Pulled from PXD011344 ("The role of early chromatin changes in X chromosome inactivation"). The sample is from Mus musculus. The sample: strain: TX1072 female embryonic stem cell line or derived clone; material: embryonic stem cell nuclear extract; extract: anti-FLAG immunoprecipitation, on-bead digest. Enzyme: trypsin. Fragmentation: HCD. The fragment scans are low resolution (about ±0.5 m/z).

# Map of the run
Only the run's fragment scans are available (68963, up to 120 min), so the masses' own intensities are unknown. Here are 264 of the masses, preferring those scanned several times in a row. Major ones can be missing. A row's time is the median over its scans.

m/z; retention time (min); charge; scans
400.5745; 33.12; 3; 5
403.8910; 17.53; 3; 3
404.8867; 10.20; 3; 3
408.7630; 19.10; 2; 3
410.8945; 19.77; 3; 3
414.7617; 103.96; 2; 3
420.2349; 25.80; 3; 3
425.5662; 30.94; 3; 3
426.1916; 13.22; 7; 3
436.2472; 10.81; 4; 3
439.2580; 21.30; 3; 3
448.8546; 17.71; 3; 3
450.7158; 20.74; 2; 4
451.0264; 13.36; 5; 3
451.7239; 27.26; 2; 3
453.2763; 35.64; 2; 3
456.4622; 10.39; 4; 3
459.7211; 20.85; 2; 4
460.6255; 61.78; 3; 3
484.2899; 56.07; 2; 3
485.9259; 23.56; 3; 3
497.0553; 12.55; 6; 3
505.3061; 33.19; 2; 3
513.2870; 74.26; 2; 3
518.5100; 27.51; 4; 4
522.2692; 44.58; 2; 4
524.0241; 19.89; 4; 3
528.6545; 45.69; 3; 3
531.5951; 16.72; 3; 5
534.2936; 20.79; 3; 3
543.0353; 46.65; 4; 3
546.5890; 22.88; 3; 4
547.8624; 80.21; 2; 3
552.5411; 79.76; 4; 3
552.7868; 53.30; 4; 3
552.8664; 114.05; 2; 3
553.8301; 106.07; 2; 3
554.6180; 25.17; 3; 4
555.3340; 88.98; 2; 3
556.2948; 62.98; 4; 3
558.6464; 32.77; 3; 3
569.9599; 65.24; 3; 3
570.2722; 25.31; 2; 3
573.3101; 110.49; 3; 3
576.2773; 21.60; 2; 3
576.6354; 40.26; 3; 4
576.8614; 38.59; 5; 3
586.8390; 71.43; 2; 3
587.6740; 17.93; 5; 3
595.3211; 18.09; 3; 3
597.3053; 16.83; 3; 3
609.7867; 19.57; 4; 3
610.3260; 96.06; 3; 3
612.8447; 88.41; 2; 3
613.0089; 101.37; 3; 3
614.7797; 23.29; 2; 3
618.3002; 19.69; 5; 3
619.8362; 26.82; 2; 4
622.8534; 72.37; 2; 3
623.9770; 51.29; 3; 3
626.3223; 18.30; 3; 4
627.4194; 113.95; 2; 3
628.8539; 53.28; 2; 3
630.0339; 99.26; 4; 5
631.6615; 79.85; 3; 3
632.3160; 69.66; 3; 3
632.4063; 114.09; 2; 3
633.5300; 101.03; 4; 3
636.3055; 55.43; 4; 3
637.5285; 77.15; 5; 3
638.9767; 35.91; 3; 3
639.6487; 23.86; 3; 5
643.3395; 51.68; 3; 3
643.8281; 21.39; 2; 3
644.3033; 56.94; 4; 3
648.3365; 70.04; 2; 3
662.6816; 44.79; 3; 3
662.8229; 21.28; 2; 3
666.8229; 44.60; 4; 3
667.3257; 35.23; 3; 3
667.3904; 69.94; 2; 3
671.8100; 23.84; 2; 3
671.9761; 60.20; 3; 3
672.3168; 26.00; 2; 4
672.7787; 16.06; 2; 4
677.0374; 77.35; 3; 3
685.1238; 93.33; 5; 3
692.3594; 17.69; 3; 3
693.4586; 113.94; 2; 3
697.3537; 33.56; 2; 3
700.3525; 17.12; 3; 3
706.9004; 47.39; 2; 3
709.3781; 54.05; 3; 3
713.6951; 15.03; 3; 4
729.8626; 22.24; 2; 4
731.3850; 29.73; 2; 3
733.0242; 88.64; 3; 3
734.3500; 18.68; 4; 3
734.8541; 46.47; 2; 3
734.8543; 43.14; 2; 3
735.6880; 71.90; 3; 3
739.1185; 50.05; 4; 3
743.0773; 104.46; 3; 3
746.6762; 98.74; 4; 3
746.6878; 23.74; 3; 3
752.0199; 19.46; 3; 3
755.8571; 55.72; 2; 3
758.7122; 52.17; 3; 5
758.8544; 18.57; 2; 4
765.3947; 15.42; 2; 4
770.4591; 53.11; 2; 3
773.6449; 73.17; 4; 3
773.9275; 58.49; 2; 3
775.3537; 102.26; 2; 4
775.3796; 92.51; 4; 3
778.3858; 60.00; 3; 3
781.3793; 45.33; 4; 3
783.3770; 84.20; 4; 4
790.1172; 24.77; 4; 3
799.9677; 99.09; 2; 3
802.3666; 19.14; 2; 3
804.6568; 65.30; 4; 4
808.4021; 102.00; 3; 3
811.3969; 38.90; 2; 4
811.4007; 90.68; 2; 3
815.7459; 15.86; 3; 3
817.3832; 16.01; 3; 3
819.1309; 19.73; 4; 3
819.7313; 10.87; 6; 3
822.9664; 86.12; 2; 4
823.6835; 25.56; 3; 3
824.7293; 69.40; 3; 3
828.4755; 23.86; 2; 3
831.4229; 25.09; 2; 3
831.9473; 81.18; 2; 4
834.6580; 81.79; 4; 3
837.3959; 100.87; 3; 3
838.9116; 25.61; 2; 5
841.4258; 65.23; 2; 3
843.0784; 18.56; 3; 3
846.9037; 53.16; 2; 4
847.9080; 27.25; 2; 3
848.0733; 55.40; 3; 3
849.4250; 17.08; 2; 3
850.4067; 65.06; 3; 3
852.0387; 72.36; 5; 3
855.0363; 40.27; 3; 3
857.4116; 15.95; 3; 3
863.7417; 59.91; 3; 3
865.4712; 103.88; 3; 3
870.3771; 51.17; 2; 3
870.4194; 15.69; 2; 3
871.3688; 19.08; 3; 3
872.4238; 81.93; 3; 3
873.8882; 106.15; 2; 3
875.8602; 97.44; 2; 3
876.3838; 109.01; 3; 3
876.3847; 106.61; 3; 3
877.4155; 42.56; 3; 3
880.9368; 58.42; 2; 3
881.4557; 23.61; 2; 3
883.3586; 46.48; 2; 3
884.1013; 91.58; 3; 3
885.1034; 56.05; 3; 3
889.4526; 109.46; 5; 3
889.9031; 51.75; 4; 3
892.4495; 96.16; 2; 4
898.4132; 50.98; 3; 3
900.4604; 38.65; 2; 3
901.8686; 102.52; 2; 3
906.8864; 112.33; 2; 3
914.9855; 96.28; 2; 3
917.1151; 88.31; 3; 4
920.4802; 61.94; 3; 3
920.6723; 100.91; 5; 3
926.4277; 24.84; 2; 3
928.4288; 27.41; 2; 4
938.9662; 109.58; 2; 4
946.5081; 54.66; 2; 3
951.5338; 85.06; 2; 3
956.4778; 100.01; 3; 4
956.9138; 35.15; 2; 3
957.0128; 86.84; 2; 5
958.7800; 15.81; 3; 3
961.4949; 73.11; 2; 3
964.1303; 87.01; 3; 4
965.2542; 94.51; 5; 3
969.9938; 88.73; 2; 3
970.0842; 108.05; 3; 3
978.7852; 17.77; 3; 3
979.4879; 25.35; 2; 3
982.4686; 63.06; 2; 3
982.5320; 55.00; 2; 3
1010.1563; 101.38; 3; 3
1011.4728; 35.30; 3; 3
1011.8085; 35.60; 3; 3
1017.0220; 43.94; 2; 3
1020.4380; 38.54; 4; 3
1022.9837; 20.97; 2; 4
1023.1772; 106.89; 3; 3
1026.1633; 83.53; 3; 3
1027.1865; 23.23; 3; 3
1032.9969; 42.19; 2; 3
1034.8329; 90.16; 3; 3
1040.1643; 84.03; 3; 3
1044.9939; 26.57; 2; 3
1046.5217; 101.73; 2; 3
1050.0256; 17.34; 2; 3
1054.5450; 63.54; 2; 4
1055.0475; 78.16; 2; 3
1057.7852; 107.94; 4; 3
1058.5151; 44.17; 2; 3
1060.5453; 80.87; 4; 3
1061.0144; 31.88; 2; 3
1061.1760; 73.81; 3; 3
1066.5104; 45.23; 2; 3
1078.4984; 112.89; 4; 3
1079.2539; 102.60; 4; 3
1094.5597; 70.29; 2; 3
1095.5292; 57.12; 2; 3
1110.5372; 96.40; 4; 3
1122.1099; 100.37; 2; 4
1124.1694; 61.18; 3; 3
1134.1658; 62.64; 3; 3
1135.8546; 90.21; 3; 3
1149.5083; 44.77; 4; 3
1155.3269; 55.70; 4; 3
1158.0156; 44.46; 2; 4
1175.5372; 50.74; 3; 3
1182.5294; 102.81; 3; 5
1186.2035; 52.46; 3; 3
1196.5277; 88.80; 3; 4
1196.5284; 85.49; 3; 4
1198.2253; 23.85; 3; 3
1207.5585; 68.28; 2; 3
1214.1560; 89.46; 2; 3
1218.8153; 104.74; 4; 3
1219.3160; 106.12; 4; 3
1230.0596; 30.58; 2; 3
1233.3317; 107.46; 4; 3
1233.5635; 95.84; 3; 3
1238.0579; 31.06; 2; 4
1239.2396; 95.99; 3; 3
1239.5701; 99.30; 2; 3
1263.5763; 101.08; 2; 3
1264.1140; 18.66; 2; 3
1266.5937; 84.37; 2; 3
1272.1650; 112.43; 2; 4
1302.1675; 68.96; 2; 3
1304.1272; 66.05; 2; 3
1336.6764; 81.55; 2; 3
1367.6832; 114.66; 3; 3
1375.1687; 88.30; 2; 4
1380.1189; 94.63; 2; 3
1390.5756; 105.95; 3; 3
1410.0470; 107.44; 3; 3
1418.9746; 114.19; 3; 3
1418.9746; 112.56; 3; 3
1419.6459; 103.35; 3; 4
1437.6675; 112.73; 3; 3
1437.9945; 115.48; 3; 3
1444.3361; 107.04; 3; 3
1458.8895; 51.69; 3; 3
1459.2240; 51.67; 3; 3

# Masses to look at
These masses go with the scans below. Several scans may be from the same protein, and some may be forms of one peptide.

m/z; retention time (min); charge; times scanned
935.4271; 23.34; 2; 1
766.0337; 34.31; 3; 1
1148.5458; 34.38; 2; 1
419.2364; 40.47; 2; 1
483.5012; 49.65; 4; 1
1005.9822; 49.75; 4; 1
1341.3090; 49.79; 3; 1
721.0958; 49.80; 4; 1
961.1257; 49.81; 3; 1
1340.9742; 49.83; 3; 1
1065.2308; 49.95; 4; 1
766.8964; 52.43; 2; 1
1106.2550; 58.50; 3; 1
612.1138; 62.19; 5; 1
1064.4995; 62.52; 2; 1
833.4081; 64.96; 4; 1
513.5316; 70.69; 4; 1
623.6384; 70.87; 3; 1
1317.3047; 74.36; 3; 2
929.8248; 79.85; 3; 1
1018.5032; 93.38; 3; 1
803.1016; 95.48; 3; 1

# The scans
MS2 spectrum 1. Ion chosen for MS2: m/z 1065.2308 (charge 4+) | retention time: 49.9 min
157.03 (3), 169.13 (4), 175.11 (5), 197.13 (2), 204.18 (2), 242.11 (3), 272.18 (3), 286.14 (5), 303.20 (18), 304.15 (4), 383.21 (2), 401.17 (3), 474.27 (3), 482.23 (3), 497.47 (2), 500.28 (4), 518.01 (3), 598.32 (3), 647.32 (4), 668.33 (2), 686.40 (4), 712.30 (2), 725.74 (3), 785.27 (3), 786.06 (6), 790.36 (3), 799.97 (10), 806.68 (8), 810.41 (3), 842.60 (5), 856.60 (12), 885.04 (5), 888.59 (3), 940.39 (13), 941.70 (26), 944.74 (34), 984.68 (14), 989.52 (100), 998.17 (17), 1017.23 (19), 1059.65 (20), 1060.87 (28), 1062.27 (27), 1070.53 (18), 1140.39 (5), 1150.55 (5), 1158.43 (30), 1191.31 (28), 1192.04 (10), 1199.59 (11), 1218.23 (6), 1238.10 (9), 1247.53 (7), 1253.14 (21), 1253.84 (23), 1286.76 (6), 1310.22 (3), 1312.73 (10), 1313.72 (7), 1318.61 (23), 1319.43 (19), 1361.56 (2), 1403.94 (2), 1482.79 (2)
Candidate sequences:
#1 SSEPVWVDDHQGLMGHGTTITDKWETQ[Deamidated]ADSHYTQDQR selected as M+1, probability 0.45
#2 SSEPVWVDDHQGLMGHGTTITDKWETQADSHYTQDQR selected as M+2, probability 0.40
From: Tight junction protein ZO-3 (Tjp3, Q9QXY1)
Matched peaks for the leading candidate:
303.20: y(2)
383.21: b(4)-18
474.27: y(7)^2+
482.23: b(5)-18
500.28: b(5)
518.01: y(8)^2+
647.32: y(5)
668.33: b(6)-18
686.40: b(6)
785.27: b(7)
790.36: y(13)^2+
810.41: y(6)
888.59: b(16)^2+
1060.87: p-18^4+
1158.43: y(30)^3+
1191.31: y(31)^3+
1310.22: y(22)^2+
1318.61: y(34)^3+

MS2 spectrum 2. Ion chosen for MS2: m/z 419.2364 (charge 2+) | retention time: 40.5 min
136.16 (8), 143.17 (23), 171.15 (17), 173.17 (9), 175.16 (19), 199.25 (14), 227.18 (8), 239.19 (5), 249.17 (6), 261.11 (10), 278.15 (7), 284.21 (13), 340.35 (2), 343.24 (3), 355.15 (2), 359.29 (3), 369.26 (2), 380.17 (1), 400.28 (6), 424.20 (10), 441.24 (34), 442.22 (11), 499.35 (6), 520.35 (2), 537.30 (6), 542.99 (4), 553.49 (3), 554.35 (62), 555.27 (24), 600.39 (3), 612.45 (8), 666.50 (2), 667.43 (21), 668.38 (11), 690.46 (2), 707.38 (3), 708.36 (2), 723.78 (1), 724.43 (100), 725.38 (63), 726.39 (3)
Candidate sequences:
#1 IGILYCR, probability 0.99
From: Signal-induced proliferation-associated 1-like protein 2 (Sipa1l2, Q80TE4)
Matched peaks:
136.16: Imm-Y
143.17: a(2)
171.15: b(2)
175.16: y(1)
261.11: y(2)-17
278.15: y(2)
284.21: b(3)
424.20: y(3)-17
441.24: y(3)
442.22: y(3) isotope
537.30: y(4)-17
554.35: y(4)
555.27: y(4) isotope
667.43: y(5)
668.38: y(5) isotope
707.38: y(6)-17
708.36: y(6)-17 isotope
724.43: y(6)

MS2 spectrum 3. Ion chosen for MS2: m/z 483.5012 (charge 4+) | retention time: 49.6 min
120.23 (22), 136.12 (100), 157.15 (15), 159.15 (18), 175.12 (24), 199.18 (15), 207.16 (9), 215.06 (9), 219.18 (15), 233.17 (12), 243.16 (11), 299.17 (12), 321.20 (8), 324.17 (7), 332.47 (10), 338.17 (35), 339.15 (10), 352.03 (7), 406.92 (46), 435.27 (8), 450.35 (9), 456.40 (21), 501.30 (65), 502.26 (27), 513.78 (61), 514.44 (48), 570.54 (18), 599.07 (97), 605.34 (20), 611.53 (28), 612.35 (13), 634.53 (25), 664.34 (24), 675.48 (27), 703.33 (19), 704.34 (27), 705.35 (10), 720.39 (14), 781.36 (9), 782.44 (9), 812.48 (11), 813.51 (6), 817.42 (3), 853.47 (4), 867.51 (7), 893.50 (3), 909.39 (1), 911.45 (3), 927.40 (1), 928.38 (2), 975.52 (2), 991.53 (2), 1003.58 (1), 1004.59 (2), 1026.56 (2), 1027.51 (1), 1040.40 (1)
Candidate sequences:
#1 RYIIEHVDLGAYYYR, probability 0.99
From: Signal-induced proliferation-associated 1-like protein 2 (Sipa1l2, Q80TE4)
Matched peaks:
136.12: Imm-Y
157.15: y(1)-18
175.12: y(1)
321.20: y(2)-17
338.17: y(2)
406.92: b(6)^2+
456.40: b(7)^2+
501.30: y(3)
502.26: y(3) isotope
513.78: b(8)^2+
570.54: b(9)^2+
599.07: b(10)^2+
634.53: b(11)^2+
664.34: y(4)
675.48: b(5)
812.48: b(6)
813.51: b(6) isotope
893.50: b(7)-18
911.45: b(7)
1026.56: b(8)
1027.51: b(8) isotope

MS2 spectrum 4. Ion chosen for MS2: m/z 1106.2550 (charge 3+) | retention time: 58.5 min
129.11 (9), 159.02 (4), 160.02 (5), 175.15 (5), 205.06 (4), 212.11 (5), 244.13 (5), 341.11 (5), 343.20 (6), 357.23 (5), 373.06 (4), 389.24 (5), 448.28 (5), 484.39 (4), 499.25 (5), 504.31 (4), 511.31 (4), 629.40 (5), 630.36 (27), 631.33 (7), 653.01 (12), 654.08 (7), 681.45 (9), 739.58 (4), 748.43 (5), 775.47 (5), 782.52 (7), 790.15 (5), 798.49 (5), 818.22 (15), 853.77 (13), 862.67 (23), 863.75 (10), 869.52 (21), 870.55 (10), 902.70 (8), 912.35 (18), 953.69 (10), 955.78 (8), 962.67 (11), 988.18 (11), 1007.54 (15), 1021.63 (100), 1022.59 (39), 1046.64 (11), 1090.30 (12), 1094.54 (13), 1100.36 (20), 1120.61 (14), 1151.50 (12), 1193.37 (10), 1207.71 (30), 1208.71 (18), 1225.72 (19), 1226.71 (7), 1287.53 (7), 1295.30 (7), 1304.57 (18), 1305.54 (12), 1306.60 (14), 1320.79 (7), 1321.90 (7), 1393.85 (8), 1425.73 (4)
Candidate sequences:
#1 RESASVPAAPTSAPATSAAVTSVSVPATAPVAAPAR, probability 0.98
From: N-myc proto-oncogene protein (Mycn, P03966)
Matched peaks:
129.11: a(1)
175.15: y(1)
343.20: y(3)
511.31: y(11)^2+
630.36: b(6)
631.33: b(6) isotope
681.45: y(7)
798.49: b(8)
818.22: b(18)-18^2+
862.67: b(19)^2+
869.52: b(9)
870.55: b(9) isotope
912.35: y(20)^2+ or b(20)^2+
953.69: b(21)-18^2+ or y(21)-18^2+
962.67: y(21)^2+ or b(21)^2+
1021.63: y(11)
1022.59: y(11) isotope
1046.64: y(23)^2+ or b(23)-18^2+
1090.30: b(24)-18^2+
1100.36: p-18^3+
1120.61: y(12)
1207.71: y(13)
1208.71: y(13) isotope
1225.72: b(13)
1226.71: b(13) isotope
1393.85: y(15)

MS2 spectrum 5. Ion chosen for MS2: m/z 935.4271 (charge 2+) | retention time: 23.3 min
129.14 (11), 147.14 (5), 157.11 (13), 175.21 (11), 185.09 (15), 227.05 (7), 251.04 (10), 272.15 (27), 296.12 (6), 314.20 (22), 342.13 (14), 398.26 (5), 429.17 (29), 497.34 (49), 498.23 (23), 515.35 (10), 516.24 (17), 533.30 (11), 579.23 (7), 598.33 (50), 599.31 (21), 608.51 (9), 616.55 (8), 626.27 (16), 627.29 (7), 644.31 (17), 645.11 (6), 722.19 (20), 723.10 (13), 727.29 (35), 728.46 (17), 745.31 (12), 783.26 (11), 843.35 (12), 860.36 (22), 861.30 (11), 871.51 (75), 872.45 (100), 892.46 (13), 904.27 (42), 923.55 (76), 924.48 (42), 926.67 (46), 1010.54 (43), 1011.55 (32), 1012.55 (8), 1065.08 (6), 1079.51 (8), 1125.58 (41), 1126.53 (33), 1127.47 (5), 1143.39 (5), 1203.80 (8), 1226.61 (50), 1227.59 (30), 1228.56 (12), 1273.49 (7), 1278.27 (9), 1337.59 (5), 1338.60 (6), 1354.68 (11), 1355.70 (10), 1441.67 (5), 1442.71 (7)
Candidate sequences:
#1 SPEDSQTDSPVETPQPR, probability 0.99
From: Tight junction protein ZO-3 (Tjp3, Q9QXY1)
Matched peaks:
157.11: a(2) or y(1)-18
175.21: y(1)
185.09: b(2)
272.15: y(2)
296.12: b(3)-18
314.20: b(3)
429.17: b(4)
497.34: y(4)
516.24: b(5)
598.33: y(5)
599.31: y(5) isotope
626.27: b(6)-18
644.31: b(6)
645.11: b(6) isotope
727.29: b(7)-18 or y(6)
745.31: b(7)
843.35: b(8)-17
860.36: b(8)
861.30: b(8) isotope
923.55: y(8)
924.48: y(8) isotope
926.67: p-18^2+
1010.54: y(9)
1011.55: y(9) isotope
1125.58: y(10)
1126.53: y(10) isotope
1143.39: b(11)
1226.61: y(11)
1227.59: y(11) isotope
1337.59: y(12)-17
1354.68: y(12)
1355.70: y(12) isotope
1441.67: y(13)
1442.71: a(14)

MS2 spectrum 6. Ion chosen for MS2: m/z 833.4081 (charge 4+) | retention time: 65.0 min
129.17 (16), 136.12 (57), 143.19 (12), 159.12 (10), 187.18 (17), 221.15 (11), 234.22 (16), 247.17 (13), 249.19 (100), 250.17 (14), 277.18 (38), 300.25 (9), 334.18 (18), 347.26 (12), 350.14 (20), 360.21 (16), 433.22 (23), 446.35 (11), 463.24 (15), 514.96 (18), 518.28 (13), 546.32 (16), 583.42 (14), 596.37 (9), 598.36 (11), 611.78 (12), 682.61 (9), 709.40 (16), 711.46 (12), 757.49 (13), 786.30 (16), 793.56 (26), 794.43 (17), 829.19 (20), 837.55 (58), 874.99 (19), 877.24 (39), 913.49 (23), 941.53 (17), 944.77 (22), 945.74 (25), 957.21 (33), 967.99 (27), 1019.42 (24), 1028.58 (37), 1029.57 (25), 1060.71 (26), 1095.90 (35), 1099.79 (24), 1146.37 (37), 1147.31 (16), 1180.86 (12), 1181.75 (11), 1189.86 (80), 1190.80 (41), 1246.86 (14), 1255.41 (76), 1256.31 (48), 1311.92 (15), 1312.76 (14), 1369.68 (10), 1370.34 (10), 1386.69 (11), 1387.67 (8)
Candidate sequences:
#1 IYGEMDIMSTATQHPAVVGDSVSETQHVLSK, probability 0.99
From: Signal-induced proliferation-associated 1-like protein 2 (Sipa1l2, Q80TE4)
Matched peaks:
129.17: y(1)-18
136.12: Imm-Y
234.22: y(2)
249.19: a(2)
277.18: b(2)
334.18: b(3)
347.26: y(3)
446.35: y(4)
463.24: b(4)
514.96: y(9)^2+
583.42: y(5)
709.40: b(6)
711.46: y(6)
837.55: y(24)^3+
874.99: y(25)^3+
877.24: y(17)^2+
913.49: y(26)^3+
941.53: y(8)
945.74: y(18)^2+
957.21: y(27)^3+
1028.58: y(9)
1029.57: y(9) isotope
1095.90: y(21)^2+
1146.37: y(22)^2+
1189.86: y(23)^2+
1255.41: y(24)^2+
1311.92: y(25)^2+
1386.69: y(13)
1387.67: y(13) isotope

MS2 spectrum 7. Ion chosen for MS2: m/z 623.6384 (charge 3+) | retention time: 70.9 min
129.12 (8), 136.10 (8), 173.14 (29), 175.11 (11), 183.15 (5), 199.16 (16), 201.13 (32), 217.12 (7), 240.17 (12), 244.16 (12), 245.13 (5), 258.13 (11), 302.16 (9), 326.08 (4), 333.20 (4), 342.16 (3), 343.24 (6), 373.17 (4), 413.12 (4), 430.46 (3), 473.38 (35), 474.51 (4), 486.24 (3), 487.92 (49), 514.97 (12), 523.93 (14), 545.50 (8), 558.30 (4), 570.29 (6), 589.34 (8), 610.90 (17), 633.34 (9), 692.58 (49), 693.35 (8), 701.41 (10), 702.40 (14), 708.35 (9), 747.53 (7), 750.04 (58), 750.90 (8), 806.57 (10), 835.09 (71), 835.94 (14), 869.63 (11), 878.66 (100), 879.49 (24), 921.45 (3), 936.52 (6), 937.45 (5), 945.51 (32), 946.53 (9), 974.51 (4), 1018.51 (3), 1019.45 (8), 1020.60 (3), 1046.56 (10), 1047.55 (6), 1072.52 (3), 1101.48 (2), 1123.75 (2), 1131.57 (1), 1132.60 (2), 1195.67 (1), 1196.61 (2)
Candidate sequences:
#1 ISGLDYMDGGLLMGRDR, probability 0.99
From: Signal-induced proliferation-associated 1-like protein 2 (Sipa1l2, Q80TE4)
Matched peaks:
136.10: Imm-Y
173.14: a(2)
175.11: y(1)
183.15: b(2)-18
201.13: b(2)
240.17: b(3)-18
258.13: b(3)
343.24: a(4)
487.92: y(9)^2+
545.50: y(10)^2+
610.90: y(11)^2+
692.58: y(12)^2+
747.53: y(6)
750.04: y(13)^2+
806.57: y(14)^2+
835.09: y(15)^2+
869.63: y(16)-18^2+
878.66: y(16)^2+
974.51: y(9)
1072.52: y(10)-17

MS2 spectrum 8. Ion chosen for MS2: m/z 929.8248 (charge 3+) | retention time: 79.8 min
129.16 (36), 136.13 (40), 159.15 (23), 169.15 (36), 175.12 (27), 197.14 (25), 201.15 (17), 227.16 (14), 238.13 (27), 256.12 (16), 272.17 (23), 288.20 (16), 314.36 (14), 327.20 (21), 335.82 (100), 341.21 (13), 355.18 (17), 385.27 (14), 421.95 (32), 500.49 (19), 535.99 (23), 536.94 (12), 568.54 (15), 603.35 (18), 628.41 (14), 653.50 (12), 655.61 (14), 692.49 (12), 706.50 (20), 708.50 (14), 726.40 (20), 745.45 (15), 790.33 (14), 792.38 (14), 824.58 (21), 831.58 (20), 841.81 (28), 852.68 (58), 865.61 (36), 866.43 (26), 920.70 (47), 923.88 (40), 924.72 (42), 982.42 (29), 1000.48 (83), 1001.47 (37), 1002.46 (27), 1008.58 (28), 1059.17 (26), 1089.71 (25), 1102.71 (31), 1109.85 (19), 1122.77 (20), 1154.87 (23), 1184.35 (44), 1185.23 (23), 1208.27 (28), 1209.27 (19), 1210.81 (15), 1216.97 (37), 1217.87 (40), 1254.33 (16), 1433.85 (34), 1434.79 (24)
Candidate sequences:
#1 ASPVPGTPDRLQC[Dioxidation]QPLLQQAQAAIPR, probability 0.80
From: Signal-induced proliferation-associated 1-like protein 2 (Sipa1l2, Q80TE4), if the peptide is right
Matched peaks:
159.15: b(2)
175.12: y(1)
238.13: b(3)-18
256.12: b(3)
272.17: y(2)
327.20: a(4)
355.18: b(4)
385.27: y(3)
653.50: y(12)^2+
726.40: y(7)
790.33: b(15)^2+
923.88: p-18^3+
982.42: y(9)
1089.71: y(19)^2+
1216.97: y(22)^2+
1433.85: y(13)
1434.79: y(13) isotope

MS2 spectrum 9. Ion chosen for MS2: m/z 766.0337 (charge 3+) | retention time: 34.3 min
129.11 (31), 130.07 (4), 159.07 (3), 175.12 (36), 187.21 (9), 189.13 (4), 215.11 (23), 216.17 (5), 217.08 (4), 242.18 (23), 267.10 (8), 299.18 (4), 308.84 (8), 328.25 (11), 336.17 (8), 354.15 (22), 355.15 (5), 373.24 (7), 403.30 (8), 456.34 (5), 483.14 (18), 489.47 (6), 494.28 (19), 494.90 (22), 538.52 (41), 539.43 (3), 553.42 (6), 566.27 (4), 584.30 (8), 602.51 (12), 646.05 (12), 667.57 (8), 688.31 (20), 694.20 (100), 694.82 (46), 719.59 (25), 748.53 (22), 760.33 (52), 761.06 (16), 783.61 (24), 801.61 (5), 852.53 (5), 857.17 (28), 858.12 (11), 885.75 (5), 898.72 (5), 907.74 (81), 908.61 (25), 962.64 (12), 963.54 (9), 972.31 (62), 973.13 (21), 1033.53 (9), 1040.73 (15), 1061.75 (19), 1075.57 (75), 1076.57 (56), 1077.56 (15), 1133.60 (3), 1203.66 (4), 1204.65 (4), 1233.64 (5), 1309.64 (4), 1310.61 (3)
Candidate sequences:
#1 SEHETFKFTSDLEEGRLDR, probability 0.99
From: Signal-induced proliferation-associated 1-like protein 2 (Sipa1l2, Q80TE4)
Matched peaks:
175.12: y(1)
189.13: a(2)
242.18: b(4)^2+
308.84: y(5)^2+
336.17: b(3)-18
354.15: b(3)
355.15: b(3) isotope
373.24: y(6)^2+
403.30: y(3)
483.14: b(4)
494.28: y(8)^2+
566.27: b(5)-18
584.30: b(5)
646.05: y(11)^2+
694.20: y(17)^3+
719.59: y(12)^2+
760.33: p-18^3+
783.61: y(13)^2+
857.17: y(14)^2+
907.74: y(15)^2+
972.31: y(16)^2+
1040.73: y(17)^2+
1061.75: b(18)^2+
1309.64: b(11)
1310.61: b(11) isotope

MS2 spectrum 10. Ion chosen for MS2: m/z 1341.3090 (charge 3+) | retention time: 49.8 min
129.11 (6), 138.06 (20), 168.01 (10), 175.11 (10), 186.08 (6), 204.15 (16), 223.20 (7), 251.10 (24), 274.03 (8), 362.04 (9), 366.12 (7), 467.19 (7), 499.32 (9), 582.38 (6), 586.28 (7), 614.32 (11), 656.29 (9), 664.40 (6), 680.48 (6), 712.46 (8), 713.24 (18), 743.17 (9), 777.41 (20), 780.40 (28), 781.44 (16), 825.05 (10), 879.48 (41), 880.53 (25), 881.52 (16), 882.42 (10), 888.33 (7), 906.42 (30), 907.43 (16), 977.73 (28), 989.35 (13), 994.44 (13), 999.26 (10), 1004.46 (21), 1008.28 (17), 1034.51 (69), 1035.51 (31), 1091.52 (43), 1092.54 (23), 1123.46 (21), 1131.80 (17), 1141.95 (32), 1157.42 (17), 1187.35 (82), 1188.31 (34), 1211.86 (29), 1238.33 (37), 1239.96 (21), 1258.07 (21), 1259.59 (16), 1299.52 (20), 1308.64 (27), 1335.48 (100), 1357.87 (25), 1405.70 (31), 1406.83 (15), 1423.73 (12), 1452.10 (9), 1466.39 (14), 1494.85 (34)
Candidate sequences:
#1 HLESFYEKPPPGFIKEDETKPEDCIPDVPGN[Deamidated]EHAR, probability 0.20
#2 HLESFYEKPPPGFIKEDETKPEDCIPDVPGNEHAR selected as M+1, probability 0.15
From: Retinitis pigmentosa 9 protein homolog (rp9, P97762), if the peptide is right
Matched peaks for the leading candidate:
175.11: y(1)
223.20: a(2)
251.10: b(2)
366.12: y(3)-17
467.19: b(4)
586.28: a(5)
614.32: b(5)
712.46: y(13)^2+
777.41: b(6)
888.33: b(7)-18
906.42: b(7)
907.43: b(7) isotope
977.73: b(25)^3+
999.26: b(17)-18^2+
1004.46: y(18)^2+
1008.28: b(17)^2+
1034.51: b(8)
1035.51: b(8) isotope
1092.54: y(10)
1123.46: b(19)^2+
1187.35: b(20)^2+
1238.33: y(22)-18^2+
1258.07: y(33)^3+
1259.59: b(33)^3+
1308.64: y(12)
1335.48: p-18^3+
1357.87: b(23)^2+
1423.73: y(13)
1494.85: y(27)^2+

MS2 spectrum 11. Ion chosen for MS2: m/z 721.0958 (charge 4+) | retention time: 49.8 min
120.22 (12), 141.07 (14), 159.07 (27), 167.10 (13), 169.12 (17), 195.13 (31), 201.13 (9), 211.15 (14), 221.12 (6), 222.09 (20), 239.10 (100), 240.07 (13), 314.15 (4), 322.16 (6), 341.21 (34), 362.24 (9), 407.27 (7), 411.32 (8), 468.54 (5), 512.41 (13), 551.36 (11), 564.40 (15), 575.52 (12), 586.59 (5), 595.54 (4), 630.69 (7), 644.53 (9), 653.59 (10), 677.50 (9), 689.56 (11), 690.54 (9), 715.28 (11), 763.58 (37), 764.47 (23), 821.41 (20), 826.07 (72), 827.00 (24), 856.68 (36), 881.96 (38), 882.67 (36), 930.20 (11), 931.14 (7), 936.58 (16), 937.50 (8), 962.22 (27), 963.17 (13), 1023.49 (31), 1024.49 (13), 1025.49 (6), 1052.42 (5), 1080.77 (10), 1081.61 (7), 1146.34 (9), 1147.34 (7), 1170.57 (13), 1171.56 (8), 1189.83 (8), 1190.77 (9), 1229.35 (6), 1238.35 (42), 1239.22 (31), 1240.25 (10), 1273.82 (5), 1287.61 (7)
Candidate sequences:
#1 THPAPSMGSLRNEFWFSDGSLSDKSK, probability 0.99
From: Signal-induced proliferation-associated 1-like protein 2 (Sipa1l2, Q80TE4)
Matched peaks:
159.07: Imm-W
211.15: a(2)
221.12: b(2)-18
239.10: b(2)
362.24: y(3)
407.27: b(4)
411.32: y(8)^2+
512.41: y(10)^2+
564.40: y(5)
677.50: y(6)
763.58: b(14)^2+
764.47: y(7)
821.41: y(8)
826.07: y(22)^3+
856.68: b(15)^2+
881.96: y(24)^3+
930.20: b(16)^2+
936.58: y(9)
937.50: y(9) isotope
1023.49: y(10)
1024.49: y(10) isotope
1080.77: y(19)^2+
1146.34: y(20)^2+
1170.57: y(11)
1171.56: y(11) isotope
1189.83: y(21)^2+
1229.35: y(22)-18^2+
1238.35: y(22)^2+
1273.82: y(23)^2+

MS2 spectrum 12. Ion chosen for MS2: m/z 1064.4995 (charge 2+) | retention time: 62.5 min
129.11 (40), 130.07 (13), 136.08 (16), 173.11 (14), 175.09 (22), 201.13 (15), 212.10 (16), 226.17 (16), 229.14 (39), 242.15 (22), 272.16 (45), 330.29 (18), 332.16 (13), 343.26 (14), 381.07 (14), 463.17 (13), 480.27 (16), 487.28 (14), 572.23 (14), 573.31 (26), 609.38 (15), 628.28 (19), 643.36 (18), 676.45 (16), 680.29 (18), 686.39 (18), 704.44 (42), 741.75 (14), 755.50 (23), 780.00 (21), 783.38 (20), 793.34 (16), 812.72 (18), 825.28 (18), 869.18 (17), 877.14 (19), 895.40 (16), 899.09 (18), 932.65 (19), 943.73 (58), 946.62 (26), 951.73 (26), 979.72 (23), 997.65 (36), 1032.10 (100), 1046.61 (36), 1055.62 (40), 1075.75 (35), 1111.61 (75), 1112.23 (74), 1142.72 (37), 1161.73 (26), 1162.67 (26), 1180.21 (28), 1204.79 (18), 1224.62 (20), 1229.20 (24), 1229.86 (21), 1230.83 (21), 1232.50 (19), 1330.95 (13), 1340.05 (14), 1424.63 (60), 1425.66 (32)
Candidate sequences:
#1 KLTTEMPEEFEIAESMSR, probability 0.99
From: Tight junction protein ZO-3 (Tjp3, Q9QXY1)
Matched peaks:
175.09: y(1)
242.15: b(2)
343.26: b(3)
463.17: y(4)-17
480.27: y(4)
573.31: b(5)
609.38: y(5)
676.45: a(6)
680.29: y(6)
686.39: b(6)-18
704.44: b(6)
783.38: b(7)-18
793.34: y(7)
943.73: y(16)^2+
1055.62: p-18^2+
1424.63: y(12)
1425.66: y(12) isotope

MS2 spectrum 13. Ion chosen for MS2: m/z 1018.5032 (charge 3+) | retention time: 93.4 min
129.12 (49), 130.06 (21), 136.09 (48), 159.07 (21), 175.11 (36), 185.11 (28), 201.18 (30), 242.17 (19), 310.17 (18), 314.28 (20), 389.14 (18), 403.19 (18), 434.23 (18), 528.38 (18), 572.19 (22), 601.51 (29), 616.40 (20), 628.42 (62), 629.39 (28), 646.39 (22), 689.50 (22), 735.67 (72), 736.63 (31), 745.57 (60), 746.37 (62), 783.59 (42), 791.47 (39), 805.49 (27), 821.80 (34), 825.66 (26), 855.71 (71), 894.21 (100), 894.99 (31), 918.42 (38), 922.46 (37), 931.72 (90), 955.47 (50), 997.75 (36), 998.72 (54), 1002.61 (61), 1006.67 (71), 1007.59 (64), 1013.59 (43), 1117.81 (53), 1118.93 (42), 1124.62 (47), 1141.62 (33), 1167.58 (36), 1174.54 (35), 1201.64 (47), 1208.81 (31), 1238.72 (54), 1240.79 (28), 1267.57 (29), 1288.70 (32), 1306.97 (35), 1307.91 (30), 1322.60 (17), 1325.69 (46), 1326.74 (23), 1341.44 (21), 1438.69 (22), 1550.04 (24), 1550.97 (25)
Candidate sequences: unidentified

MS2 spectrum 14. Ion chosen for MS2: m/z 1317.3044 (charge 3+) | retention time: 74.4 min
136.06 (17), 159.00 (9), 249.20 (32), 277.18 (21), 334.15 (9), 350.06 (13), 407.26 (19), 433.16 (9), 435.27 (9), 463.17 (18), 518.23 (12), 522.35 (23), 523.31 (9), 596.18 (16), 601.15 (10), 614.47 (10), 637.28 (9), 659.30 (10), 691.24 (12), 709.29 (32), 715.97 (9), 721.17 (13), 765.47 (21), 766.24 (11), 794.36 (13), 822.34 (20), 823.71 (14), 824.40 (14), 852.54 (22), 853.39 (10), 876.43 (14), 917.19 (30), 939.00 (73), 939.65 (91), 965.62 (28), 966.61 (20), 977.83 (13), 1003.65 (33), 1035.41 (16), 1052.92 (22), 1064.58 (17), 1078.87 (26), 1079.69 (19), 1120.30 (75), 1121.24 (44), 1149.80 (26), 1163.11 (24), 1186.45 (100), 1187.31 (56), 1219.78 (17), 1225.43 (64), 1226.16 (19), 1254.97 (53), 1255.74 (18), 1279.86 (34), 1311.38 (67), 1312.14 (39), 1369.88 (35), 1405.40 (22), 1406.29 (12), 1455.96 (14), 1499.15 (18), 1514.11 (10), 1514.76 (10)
Compared with scan 6, the neutral mass is about 619.29 Da heavier. Recurring here: that scan's b(2), b(3), b(4) and b(6). Shifted by that mass, divided by the ion's charge: scan 6's y(9)^2+ to 824.40 (y(14)^2+ here), y(18)^2+ to 1254.97 (y(23)^2+ here), y(21)^2+ to 1405.40 (y(26)^2+ here), y(22)^2+ to 1455.96 (y(27)^2+ here), y(23)^2+ to 1499.15 (y(28)^2+ here).
Candidate sequences:
#1 IYGEMDIMSTATQHPAVVGDSVSETQ[Deamidated]HVLSKDDFLK, probability 0.80
From: Signal-induced proliferation-associated 1-like protein 2 (Sipa1l2, Q80TE4), if the peptide is right
Matched peaks:
136.06: Imm-Y
249.20: a(2)
277.18: b(2)
334.15: b(3)
407.26: y(3)
435.27: a(4)
463.17: b(4)
522.35: y(4)
523.31: y(4) isotope
637.28: y(5)
691.24: b(6)-18
709.29: b(6)
765.47: y(6)
822.34: b(7)
824.40: y(14)^2+
852.54: y(7)
853.39: y(7) isotope
965.62: y(8)
966.61: y(8) isotope
1003.65: y(18)^2+
1052.92: y(19)^2+
1064.58: y(9)
1225.43: y(34)^3+
1254.97: y(23)^2+
1279.86: y(35)^3+
1311.38: p-18^3+
1369.88: y(25)^2+
1405.40: y(26)^2+
1455.96: y(27)^2+
1499.15: y(28)^2+

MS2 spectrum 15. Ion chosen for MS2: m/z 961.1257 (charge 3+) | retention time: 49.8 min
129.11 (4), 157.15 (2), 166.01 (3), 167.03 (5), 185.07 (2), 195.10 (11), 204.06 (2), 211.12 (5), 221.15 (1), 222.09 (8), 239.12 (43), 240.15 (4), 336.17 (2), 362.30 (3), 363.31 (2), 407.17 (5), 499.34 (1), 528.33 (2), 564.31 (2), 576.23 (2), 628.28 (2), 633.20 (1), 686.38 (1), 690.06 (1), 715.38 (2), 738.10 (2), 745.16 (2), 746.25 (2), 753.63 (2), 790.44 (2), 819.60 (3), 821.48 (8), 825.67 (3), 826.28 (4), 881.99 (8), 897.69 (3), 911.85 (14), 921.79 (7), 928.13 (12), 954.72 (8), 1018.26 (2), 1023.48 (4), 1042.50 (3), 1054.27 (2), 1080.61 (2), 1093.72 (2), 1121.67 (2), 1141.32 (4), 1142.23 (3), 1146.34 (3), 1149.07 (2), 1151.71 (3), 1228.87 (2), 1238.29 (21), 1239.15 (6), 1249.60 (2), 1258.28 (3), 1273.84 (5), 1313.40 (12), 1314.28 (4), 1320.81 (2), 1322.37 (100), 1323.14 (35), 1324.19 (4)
Same neutral mass as scan 11, in a different charge state and at about the same time. The peaks in common include scan 11's y(5), y(8), y(10), y(19)^2+, y(20)^2+, y(22)^2+, y(23)^2+ and y(24)^3+.
Candidate sequences:
#1 THPAPSMGSLRNEFWFSDGSLSDKSK, probability 0.90
From: Signal-induced proliferation-associated 1-like protein 2 (Sipa1l2, Q80TE4)
Matched peaks:
129.11: y(1)-18
195.10: b(4)-18^2+
204.06: b(4)^2+
211.12: a(2)
239.12: b(2)
336.17: b(3)
362.30: y(3)
407.17: b(4)
564.31: y(5)
821.48: y(8)
881.99: y(24)^3+
1023.48: y(10)
1080.61: y(19)^2+
1146.34: y(20)^2+
1238.29: y(22)^2+
1249.60: b(12)
1273.84: y(23)^2+
1313.40: y(24)-18^2+
1322.37: y(24)^2+

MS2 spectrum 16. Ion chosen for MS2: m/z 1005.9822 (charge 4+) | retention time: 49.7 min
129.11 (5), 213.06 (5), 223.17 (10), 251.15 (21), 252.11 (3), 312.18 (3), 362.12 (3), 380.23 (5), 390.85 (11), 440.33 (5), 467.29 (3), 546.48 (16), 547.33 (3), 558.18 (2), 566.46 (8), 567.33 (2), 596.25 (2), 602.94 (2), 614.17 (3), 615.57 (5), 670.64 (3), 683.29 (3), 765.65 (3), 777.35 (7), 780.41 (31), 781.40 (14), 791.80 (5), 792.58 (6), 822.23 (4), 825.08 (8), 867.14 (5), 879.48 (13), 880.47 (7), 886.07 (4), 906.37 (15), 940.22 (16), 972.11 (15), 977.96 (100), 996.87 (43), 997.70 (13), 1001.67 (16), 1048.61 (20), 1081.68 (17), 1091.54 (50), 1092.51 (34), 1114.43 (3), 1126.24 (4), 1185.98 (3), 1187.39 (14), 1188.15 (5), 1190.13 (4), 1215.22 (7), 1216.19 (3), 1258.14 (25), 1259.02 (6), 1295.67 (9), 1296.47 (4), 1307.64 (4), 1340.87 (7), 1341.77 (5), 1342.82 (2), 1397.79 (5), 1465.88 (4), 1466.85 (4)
Candidate sequences:
#1 HLESFYEKPPPGFIKEDETKPEDCIPDVPGNEHAR, probability 0.99
From: Retinitis pigmentosa 9 protein homolog (rp9, P97762)
Matched peaks:
223.17: a(2)
251.15: b(2)
362.12: b(3)-18
380.23: b(3)
390.85: y(7)^2+
440.33: y(8)^2+
467.29: b(4)
546.48: y(10)^2+
566.46: b(9)^2+
596.25: b(5)-18
602.94: y(11)^2+
614.17: b(5)
683.29: y(6)
777.35: b(6)
780.41: y(7)
781.40: y(7) isotope
825.08: y(15)^2+
879.48: y(8)
880.47: y(8) isotope
886.07: b(15)^2+
906.37: b(7)
977.96: b(25)^3+
996.87: y(27)^3+
1001.67: p-18^4+
1048.61: b(27)^3+
1091.54: y(10)
1092.51: y(10) isotope
1126.24: y(20)^2+
1187.39: b(20)^2+
1190.13: y(21)^2+
1295.67: y(34)^3+
1465.88: b(25)^2+

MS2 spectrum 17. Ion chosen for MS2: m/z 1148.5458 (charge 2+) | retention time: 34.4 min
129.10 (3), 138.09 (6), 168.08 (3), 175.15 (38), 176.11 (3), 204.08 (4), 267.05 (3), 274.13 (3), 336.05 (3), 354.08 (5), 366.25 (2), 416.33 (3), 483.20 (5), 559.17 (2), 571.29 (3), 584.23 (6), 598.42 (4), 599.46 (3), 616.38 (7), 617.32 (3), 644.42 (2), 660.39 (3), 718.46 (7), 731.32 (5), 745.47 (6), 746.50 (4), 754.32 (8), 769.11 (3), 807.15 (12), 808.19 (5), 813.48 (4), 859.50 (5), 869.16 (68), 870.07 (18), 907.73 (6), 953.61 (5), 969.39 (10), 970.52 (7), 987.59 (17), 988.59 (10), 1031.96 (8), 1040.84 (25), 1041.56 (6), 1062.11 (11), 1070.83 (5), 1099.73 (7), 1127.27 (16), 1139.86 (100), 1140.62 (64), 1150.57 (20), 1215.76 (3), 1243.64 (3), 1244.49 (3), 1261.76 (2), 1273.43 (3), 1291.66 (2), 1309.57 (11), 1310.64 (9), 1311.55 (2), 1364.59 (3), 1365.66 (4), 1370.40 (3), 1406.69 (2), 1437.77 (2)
The same neutral mass as scan 9, at another charge and at about the same time. Shared peaks include scan 9's b(3), b(4), b(5), b(11), y(1) and y(17)^2+.
Candidate sequences:
#1 SEHETFKFTSDLEEGRLDR, probability 0.99
From: Signal-induced proliferation-associated 1-like protein 2 (Sipa1l2, Q80TE4)
Matched peaks:
175.15: y(1)
354.08: b(3)
483.20: b(4)
584.23: b(5)
598.42: y(5)-18
616.38: y(5)
617.32: y(5) isotope
731.32: b(6)
745.47: y(6)
859.50: b(7)
869.16: b(15)^2+
969.39: y(8)-18
987.59: y(8)
988.59: y(8) isotope
1040.84: y(17)^2+
1139.86: p-18^2+
1291.66: b(11)-18
1309.57: b(11)
1310.64: b(11) isotope
1437.77: y(12)

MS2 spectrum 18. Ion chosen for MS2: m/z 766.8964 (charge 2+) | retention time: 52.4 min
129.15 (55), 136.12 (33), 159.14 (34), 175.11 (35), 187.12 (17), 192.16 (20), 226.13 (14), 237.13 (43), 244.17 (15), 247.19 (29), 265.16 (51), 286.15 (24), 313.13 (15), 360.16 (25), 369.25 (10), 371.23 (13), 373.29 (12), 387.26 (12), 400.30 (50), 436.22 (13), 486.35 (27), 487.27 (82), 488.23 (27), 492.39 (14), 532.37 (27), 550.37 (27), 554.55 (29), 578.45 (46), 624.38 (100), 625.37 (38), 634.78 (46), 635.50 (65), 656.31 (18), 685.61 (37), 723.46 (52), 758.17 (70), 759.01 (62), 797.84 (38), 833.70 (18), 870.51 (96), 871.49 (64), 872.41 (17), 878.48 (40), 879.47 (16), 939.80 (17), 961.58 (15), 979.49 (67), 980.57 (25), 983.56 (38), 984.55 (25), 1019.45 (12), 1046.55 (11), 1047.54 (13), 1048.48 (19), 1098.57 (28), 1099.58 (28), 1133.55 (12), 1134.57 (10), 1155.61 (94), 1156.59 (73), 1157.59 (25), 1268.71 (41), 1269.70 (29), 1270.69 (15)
Candidate sequences:
#1 YTIGDIFVHSPQR, probability 0.99
From: Signal-induced proliferation-associated 1-like protein 2 (Sipa1l2, Q80TE4)
Matched peaks:
175.11: y(1)
237.13: a(2)
247.19: b(2)-18
265.16: b(2)
286.15: y(2)-17
360.16: b(3)-18
400.30: y(3)
487.27: y(4)
488.23: y(4) isotope
492.39: y(8)^2+
532.37: b(5)-18
550.37: b(5)
578.45: y(10)^2+
624.38: y(5)
625.37: y(5) isotope
634.78: y(11)^2+
685.61: y(12)^2+
723.46: y(6)
758.17: p-18^2+
870.51: y(7)
871.49: y(7) isotope
983.56: y(8)
984.55: y(8) isotope
1046.55: b(9)
1098.57: y(9)
1133.55: b(10)
1134.57: b(10) isotope
1155.61: y(10)
1156.59: y(10) isotope
1268.71: y(11)
1269.70: y(11) isotope

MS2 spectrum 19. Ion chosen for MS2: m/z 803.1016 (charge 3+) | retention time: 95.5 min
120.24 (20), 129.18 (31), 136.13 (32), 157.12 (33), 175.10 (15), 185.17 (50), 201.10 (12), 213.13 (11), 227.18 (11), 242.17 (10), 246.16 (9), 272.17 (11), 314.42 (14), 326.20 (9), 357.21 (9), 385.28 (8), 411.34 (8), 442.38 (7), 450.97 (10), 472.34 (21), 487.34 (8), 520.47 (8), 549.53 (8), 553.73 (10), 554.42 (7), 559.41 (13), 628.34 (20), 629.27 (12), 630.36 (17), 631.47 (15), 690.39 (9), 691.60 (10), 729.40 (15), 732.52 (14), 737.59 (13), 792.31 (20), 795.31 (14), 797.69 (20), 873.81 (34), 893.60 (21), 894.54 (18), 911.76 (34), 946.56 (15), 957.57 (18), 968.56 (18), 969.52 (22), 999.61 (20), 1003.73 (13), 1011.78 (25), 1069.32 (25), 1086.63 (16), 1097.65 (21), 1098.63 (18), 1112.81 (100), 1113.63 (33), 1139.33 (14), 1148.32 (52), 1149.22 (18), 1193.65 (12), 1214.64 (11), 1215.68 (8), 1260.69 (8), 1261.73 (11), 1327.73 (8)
Candidate sequences:
#1 KLDYLGIPVFYGFGLTDFKGR selected as M+1, probability 0.90
From: Serine/threonine-protein kinase VRK2 (Vrk2, Q8BN21)
Matched peaks:
120.24: Imm-F
136.13: Imm-Y
157.12: y(1)-18
175.10: y(1)
242.17: b(2)
357.21: b(3)
450.97: b(8)^2+
520.47: b(4)
549.53: y(10)^2+
690.39: b(6)
893.60: y(8)
999.61: b(9)
1097.65: y(10)
1098.63: y(10) isotope
1260.69: y(11)

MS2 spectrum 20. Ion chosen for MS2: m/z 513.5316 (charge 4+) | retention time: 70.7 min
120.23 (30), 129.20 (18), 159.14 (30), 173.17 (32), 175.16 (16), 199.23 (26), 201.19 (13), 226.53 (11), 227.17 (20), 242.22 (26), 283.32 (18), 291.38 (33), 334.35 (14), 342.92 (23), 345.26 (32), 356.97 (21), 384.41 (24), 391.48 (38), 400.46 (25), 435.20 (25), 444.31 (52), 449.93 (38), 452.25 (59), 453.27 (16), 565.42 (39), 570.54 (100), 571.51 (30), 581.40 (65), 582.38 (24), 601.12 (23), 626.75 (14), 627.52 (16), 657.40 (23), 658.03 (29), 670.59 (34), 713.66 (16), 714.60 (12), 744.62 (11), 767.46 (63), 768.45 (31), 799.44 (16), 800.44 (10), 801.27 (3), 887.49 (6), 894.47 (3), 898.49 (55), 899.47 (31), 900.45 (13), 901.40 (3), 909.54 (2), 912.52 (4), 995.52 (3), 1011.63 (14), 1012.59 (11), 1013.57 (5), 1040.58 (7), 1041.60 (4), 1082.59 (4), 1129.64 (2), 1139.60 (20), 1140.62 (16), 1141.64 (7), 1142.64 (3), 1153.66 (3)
Candidate sequences:
#1 KDAHLFSIGAIMWHVVAR, probability 0.99
From: Signal-induced proliferation-associated 1-like protein 2 (Sipa1l2, Q80TE4)
Matched peaks:
120.23: Imm-F
159.14: Imm-W
173.17: y(3)^2+
175.16: y(1)
283.32: b(5)^2+
291.38: y(5)^2+
345.26: y(3)
356.97: b(6)^2+
384.41: y(6)^2+
400.46: b(7)^2+
435.20: b(4)-17
444.31: y(4)
449.93: y(7)^2+
452.25: b(4)
453.27: b(4) isotope
565.42: b(5)
570.54: y(10)^2+
581.40: y(5)
582.38: y(5) isotope
626.75: y(11)^2+ or b(17)^3+
670.59: y(12)^2+
767.46: y(6)
768.45: y(6) isotope
799.44: b(7)
898.49: y(7)
899.47: y(7) isotope
912.52: b(8)
1011.63: y(8)
1012.59: y(8) isotope
1040.58: b(10)
1041.60: b(10) isotope
1082.59: y(9)
1139.60: y(10)
1140.62: y(10) isotope
1153.66: b(11)

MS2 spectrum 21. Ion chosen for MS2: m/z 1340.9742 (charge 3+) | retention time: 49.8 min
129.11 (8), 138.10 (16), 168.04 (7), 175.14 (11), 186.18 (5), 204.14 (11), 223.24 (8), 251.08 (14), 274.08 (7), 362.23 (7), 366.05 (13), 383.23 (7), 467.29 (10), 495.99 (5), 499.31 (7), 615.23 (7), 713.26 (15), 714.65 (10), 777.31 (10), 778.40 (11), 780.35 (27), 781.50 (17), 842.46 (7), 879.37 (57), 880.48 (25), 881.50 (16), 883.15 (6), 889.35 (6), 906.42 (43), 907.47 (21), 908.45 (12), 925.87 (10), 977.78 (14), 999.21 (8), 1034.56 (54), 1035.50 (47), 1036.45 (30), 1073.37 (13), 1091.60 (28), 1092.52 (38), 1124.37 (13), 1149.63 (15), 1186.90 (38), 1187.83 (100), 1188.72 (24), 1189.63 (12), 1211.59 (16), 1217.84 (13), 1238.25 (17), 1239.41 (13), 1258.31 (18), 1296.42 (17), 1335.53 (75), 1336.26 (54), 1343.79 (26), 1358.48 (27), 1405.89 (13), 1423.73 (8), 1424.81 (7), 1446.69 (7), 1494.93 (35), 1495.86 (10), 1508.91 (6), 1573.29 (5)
The same neutral mass as scan 16, at another charge and at about the same time. Shared peaks include scan 16's b(4), b(6), b(7), b(20)^2+, b(25)^3+, y(7), y(8) and y(10).
Candidate sequences:
#1 HLESFYEKPPPGFIKEDETKPEDCIPDVPGNEHAR, probability 0.90
From: Retinitis pigmentosa 9 protein homolog (rp9, P97762)
Matched peaks:
175.14: y(1)
223.24: a(2)
251.08: b(2)
362.23: b(3)-18
383.23: y(3)
467.29: b(4)
615.23: b(10)^2+
777.31: b(6)
780.35: y(7)
781.50: y(7) isotope
879.37: y(8)
880.48: y(8) isotope
906.42: b(7)
907.47: b(7) isotope
977.78: b(25)^3+
999.21: b(17)-18^2+
1034.56: b(8)
1091.60: y(10)
1186.90: b(20)^2+
1211.59: b(10)-17

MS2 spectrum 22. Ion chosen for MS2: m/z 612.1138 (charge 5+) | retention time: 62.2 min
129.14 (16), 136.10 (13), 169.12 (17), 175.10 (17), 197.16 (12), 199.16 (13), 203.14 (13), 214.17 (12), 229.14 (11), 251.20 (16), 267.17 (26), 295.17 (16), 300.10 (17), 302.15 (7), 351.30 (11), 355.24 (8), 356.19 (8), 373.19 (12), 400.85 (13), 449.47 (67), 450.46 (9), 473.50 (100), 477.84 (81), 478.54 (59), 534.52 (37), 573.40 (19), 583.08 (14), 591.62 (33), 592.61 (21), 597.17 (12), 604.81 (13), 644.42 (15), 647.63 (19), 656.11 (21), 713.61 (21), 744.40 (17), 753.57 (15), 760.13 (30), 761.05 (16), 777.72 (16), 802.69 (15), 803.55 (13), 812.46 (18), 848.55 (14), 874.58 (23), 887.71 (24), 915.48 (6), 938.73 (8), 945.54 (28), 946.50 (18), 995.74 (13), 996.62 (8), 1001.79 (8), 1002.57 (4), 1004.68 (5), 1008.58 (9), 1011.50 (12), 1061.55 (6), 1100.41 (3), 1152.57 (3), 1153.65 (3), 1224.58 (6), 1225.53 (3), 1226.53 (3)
Candidate sequences:
#1 FFYGKEHQNYFGIDENLGPVAVSIRR, probability 0.90
From: Signal-induced proliferation-associated 1-like protein 2 (Sipa1l2, Q80TE4)
Matched peaks:
136.10: Imm-Y
175.10: y(1)
267.17: a(2)
295.17: b(2)
351.30: y(6)^2+
400.85: y(7)^2+
449.47: y(8)^2+
477.84: y(9)^2+
534.52: y(10)^2+
591.62: y(11)^2+
656.11: y(12)^2+
713.61: y(13)^2+
744.40: a(6)
760.13: b(12)^2+
938.73: b(15)^2+
995.74: b(16)^2+

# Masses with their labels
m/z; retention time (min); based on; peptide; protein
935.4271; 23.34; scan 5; SPEDSQTDSPVETPQPR; Tjp3
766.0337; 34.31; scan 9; SEHETFKFTSDLEEGRLDR; Sipa1l2
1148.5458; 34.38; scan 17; SEHETFKFTSDLEEGRLDR; Sipa1l2
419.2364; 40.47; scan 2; IGILYCR; Sipa1l2
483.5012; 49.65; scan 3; RYIIEHVDLGAYYYR; Sipa1l2
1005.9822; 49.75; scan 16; HLESFYEKPPPGFIKEDETKPEDCIPDVPGNEHAR; rp9
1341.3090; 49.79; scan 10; HLESFYEKPPPGFIKEDETKPEDCIPDVPGN[Deamidated]EHAR (only a guess); rp9, if the peptide is right
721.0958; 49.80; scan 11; THPAPSMGSLRNEFWFSDGSLSDKSK; Sipa1l2
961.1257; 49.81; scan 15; THPAPSMGSLRNEFWFSDGSLSDKSK; Sipa1l2
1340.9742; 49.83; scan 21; HLESFYEKPPPGFIKEDETKPEDCIPDVPGNEHAR; rp9
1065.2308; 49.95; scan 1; SSEPVWVDDHQGLMGHGTTITDKWETQ[Deamidated]ADSHYTQDQR selected as M+1 (uncertain); Tjp3
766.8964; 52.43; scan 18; YTIGDIFVHSPQR; Sipa1l2
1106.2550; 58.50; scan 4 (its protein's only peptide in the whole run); RESASVPAAPTSAPATSAAVTSVSVPATAPVAAPAR; Mycn (rests on one peptide)
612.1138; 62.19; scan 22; FFYGKEHQNYFGIDENLGPVAVSIRR; Sipa1l2
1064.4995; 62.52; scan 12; KLTTEMPEEFEIAESMSR; Tjp3
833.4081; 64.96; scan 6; IYGEMDIMSTATQHPAVVGDSVSETQHVLSK; Sipa1l2
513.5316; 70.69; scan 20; KDAHLFSIGAIMWHVVAR; Sipa1l2
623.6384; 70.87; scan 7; ISGLDYMDGGLLMGRDR; Sipa1l2
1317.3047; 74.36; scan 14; IYGEMDIMSTATQHPAVVGDSVSETQ[Deamidated]HVLSKDDFLK (uncertain); Sipa1l2, if the peptide is right
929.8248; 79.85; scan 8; ASPVPGTPDRLQC[Dioxidation]QPLLQQAQAAIPR (uncertain); Sipa1l2, if the peptide is right
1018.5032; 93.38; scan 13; unknown; -
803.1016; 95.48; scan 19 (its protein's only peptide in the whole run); KLDYLGIPVFYGFGLTDFKGR selected as M+1; Vrk2 (rests on one peptide)

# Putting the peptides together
- Scans 1, 5 and 12: 3 peptides of Tight junction protein ZO-3 (Tjp3, Q9QXY1). These scans cover residues 311-327, 627-644 and 830-866 of its 905 residues.
- Scans 2, 3, 6, 7, 9, 11, 15, 17, 18, 20 and 22: 9 peptides of Signal-induced proliferation-associated 1-like protein 2 (Sipa1l2, Q80TE4). These scans cover residues 140-152, 259-275, 301-319, 475-489, 491-516, 610-616, 846-863, 1420-1450 and 1533-1558 of its 1722 residues. Scans 8 and 14 may belong here too.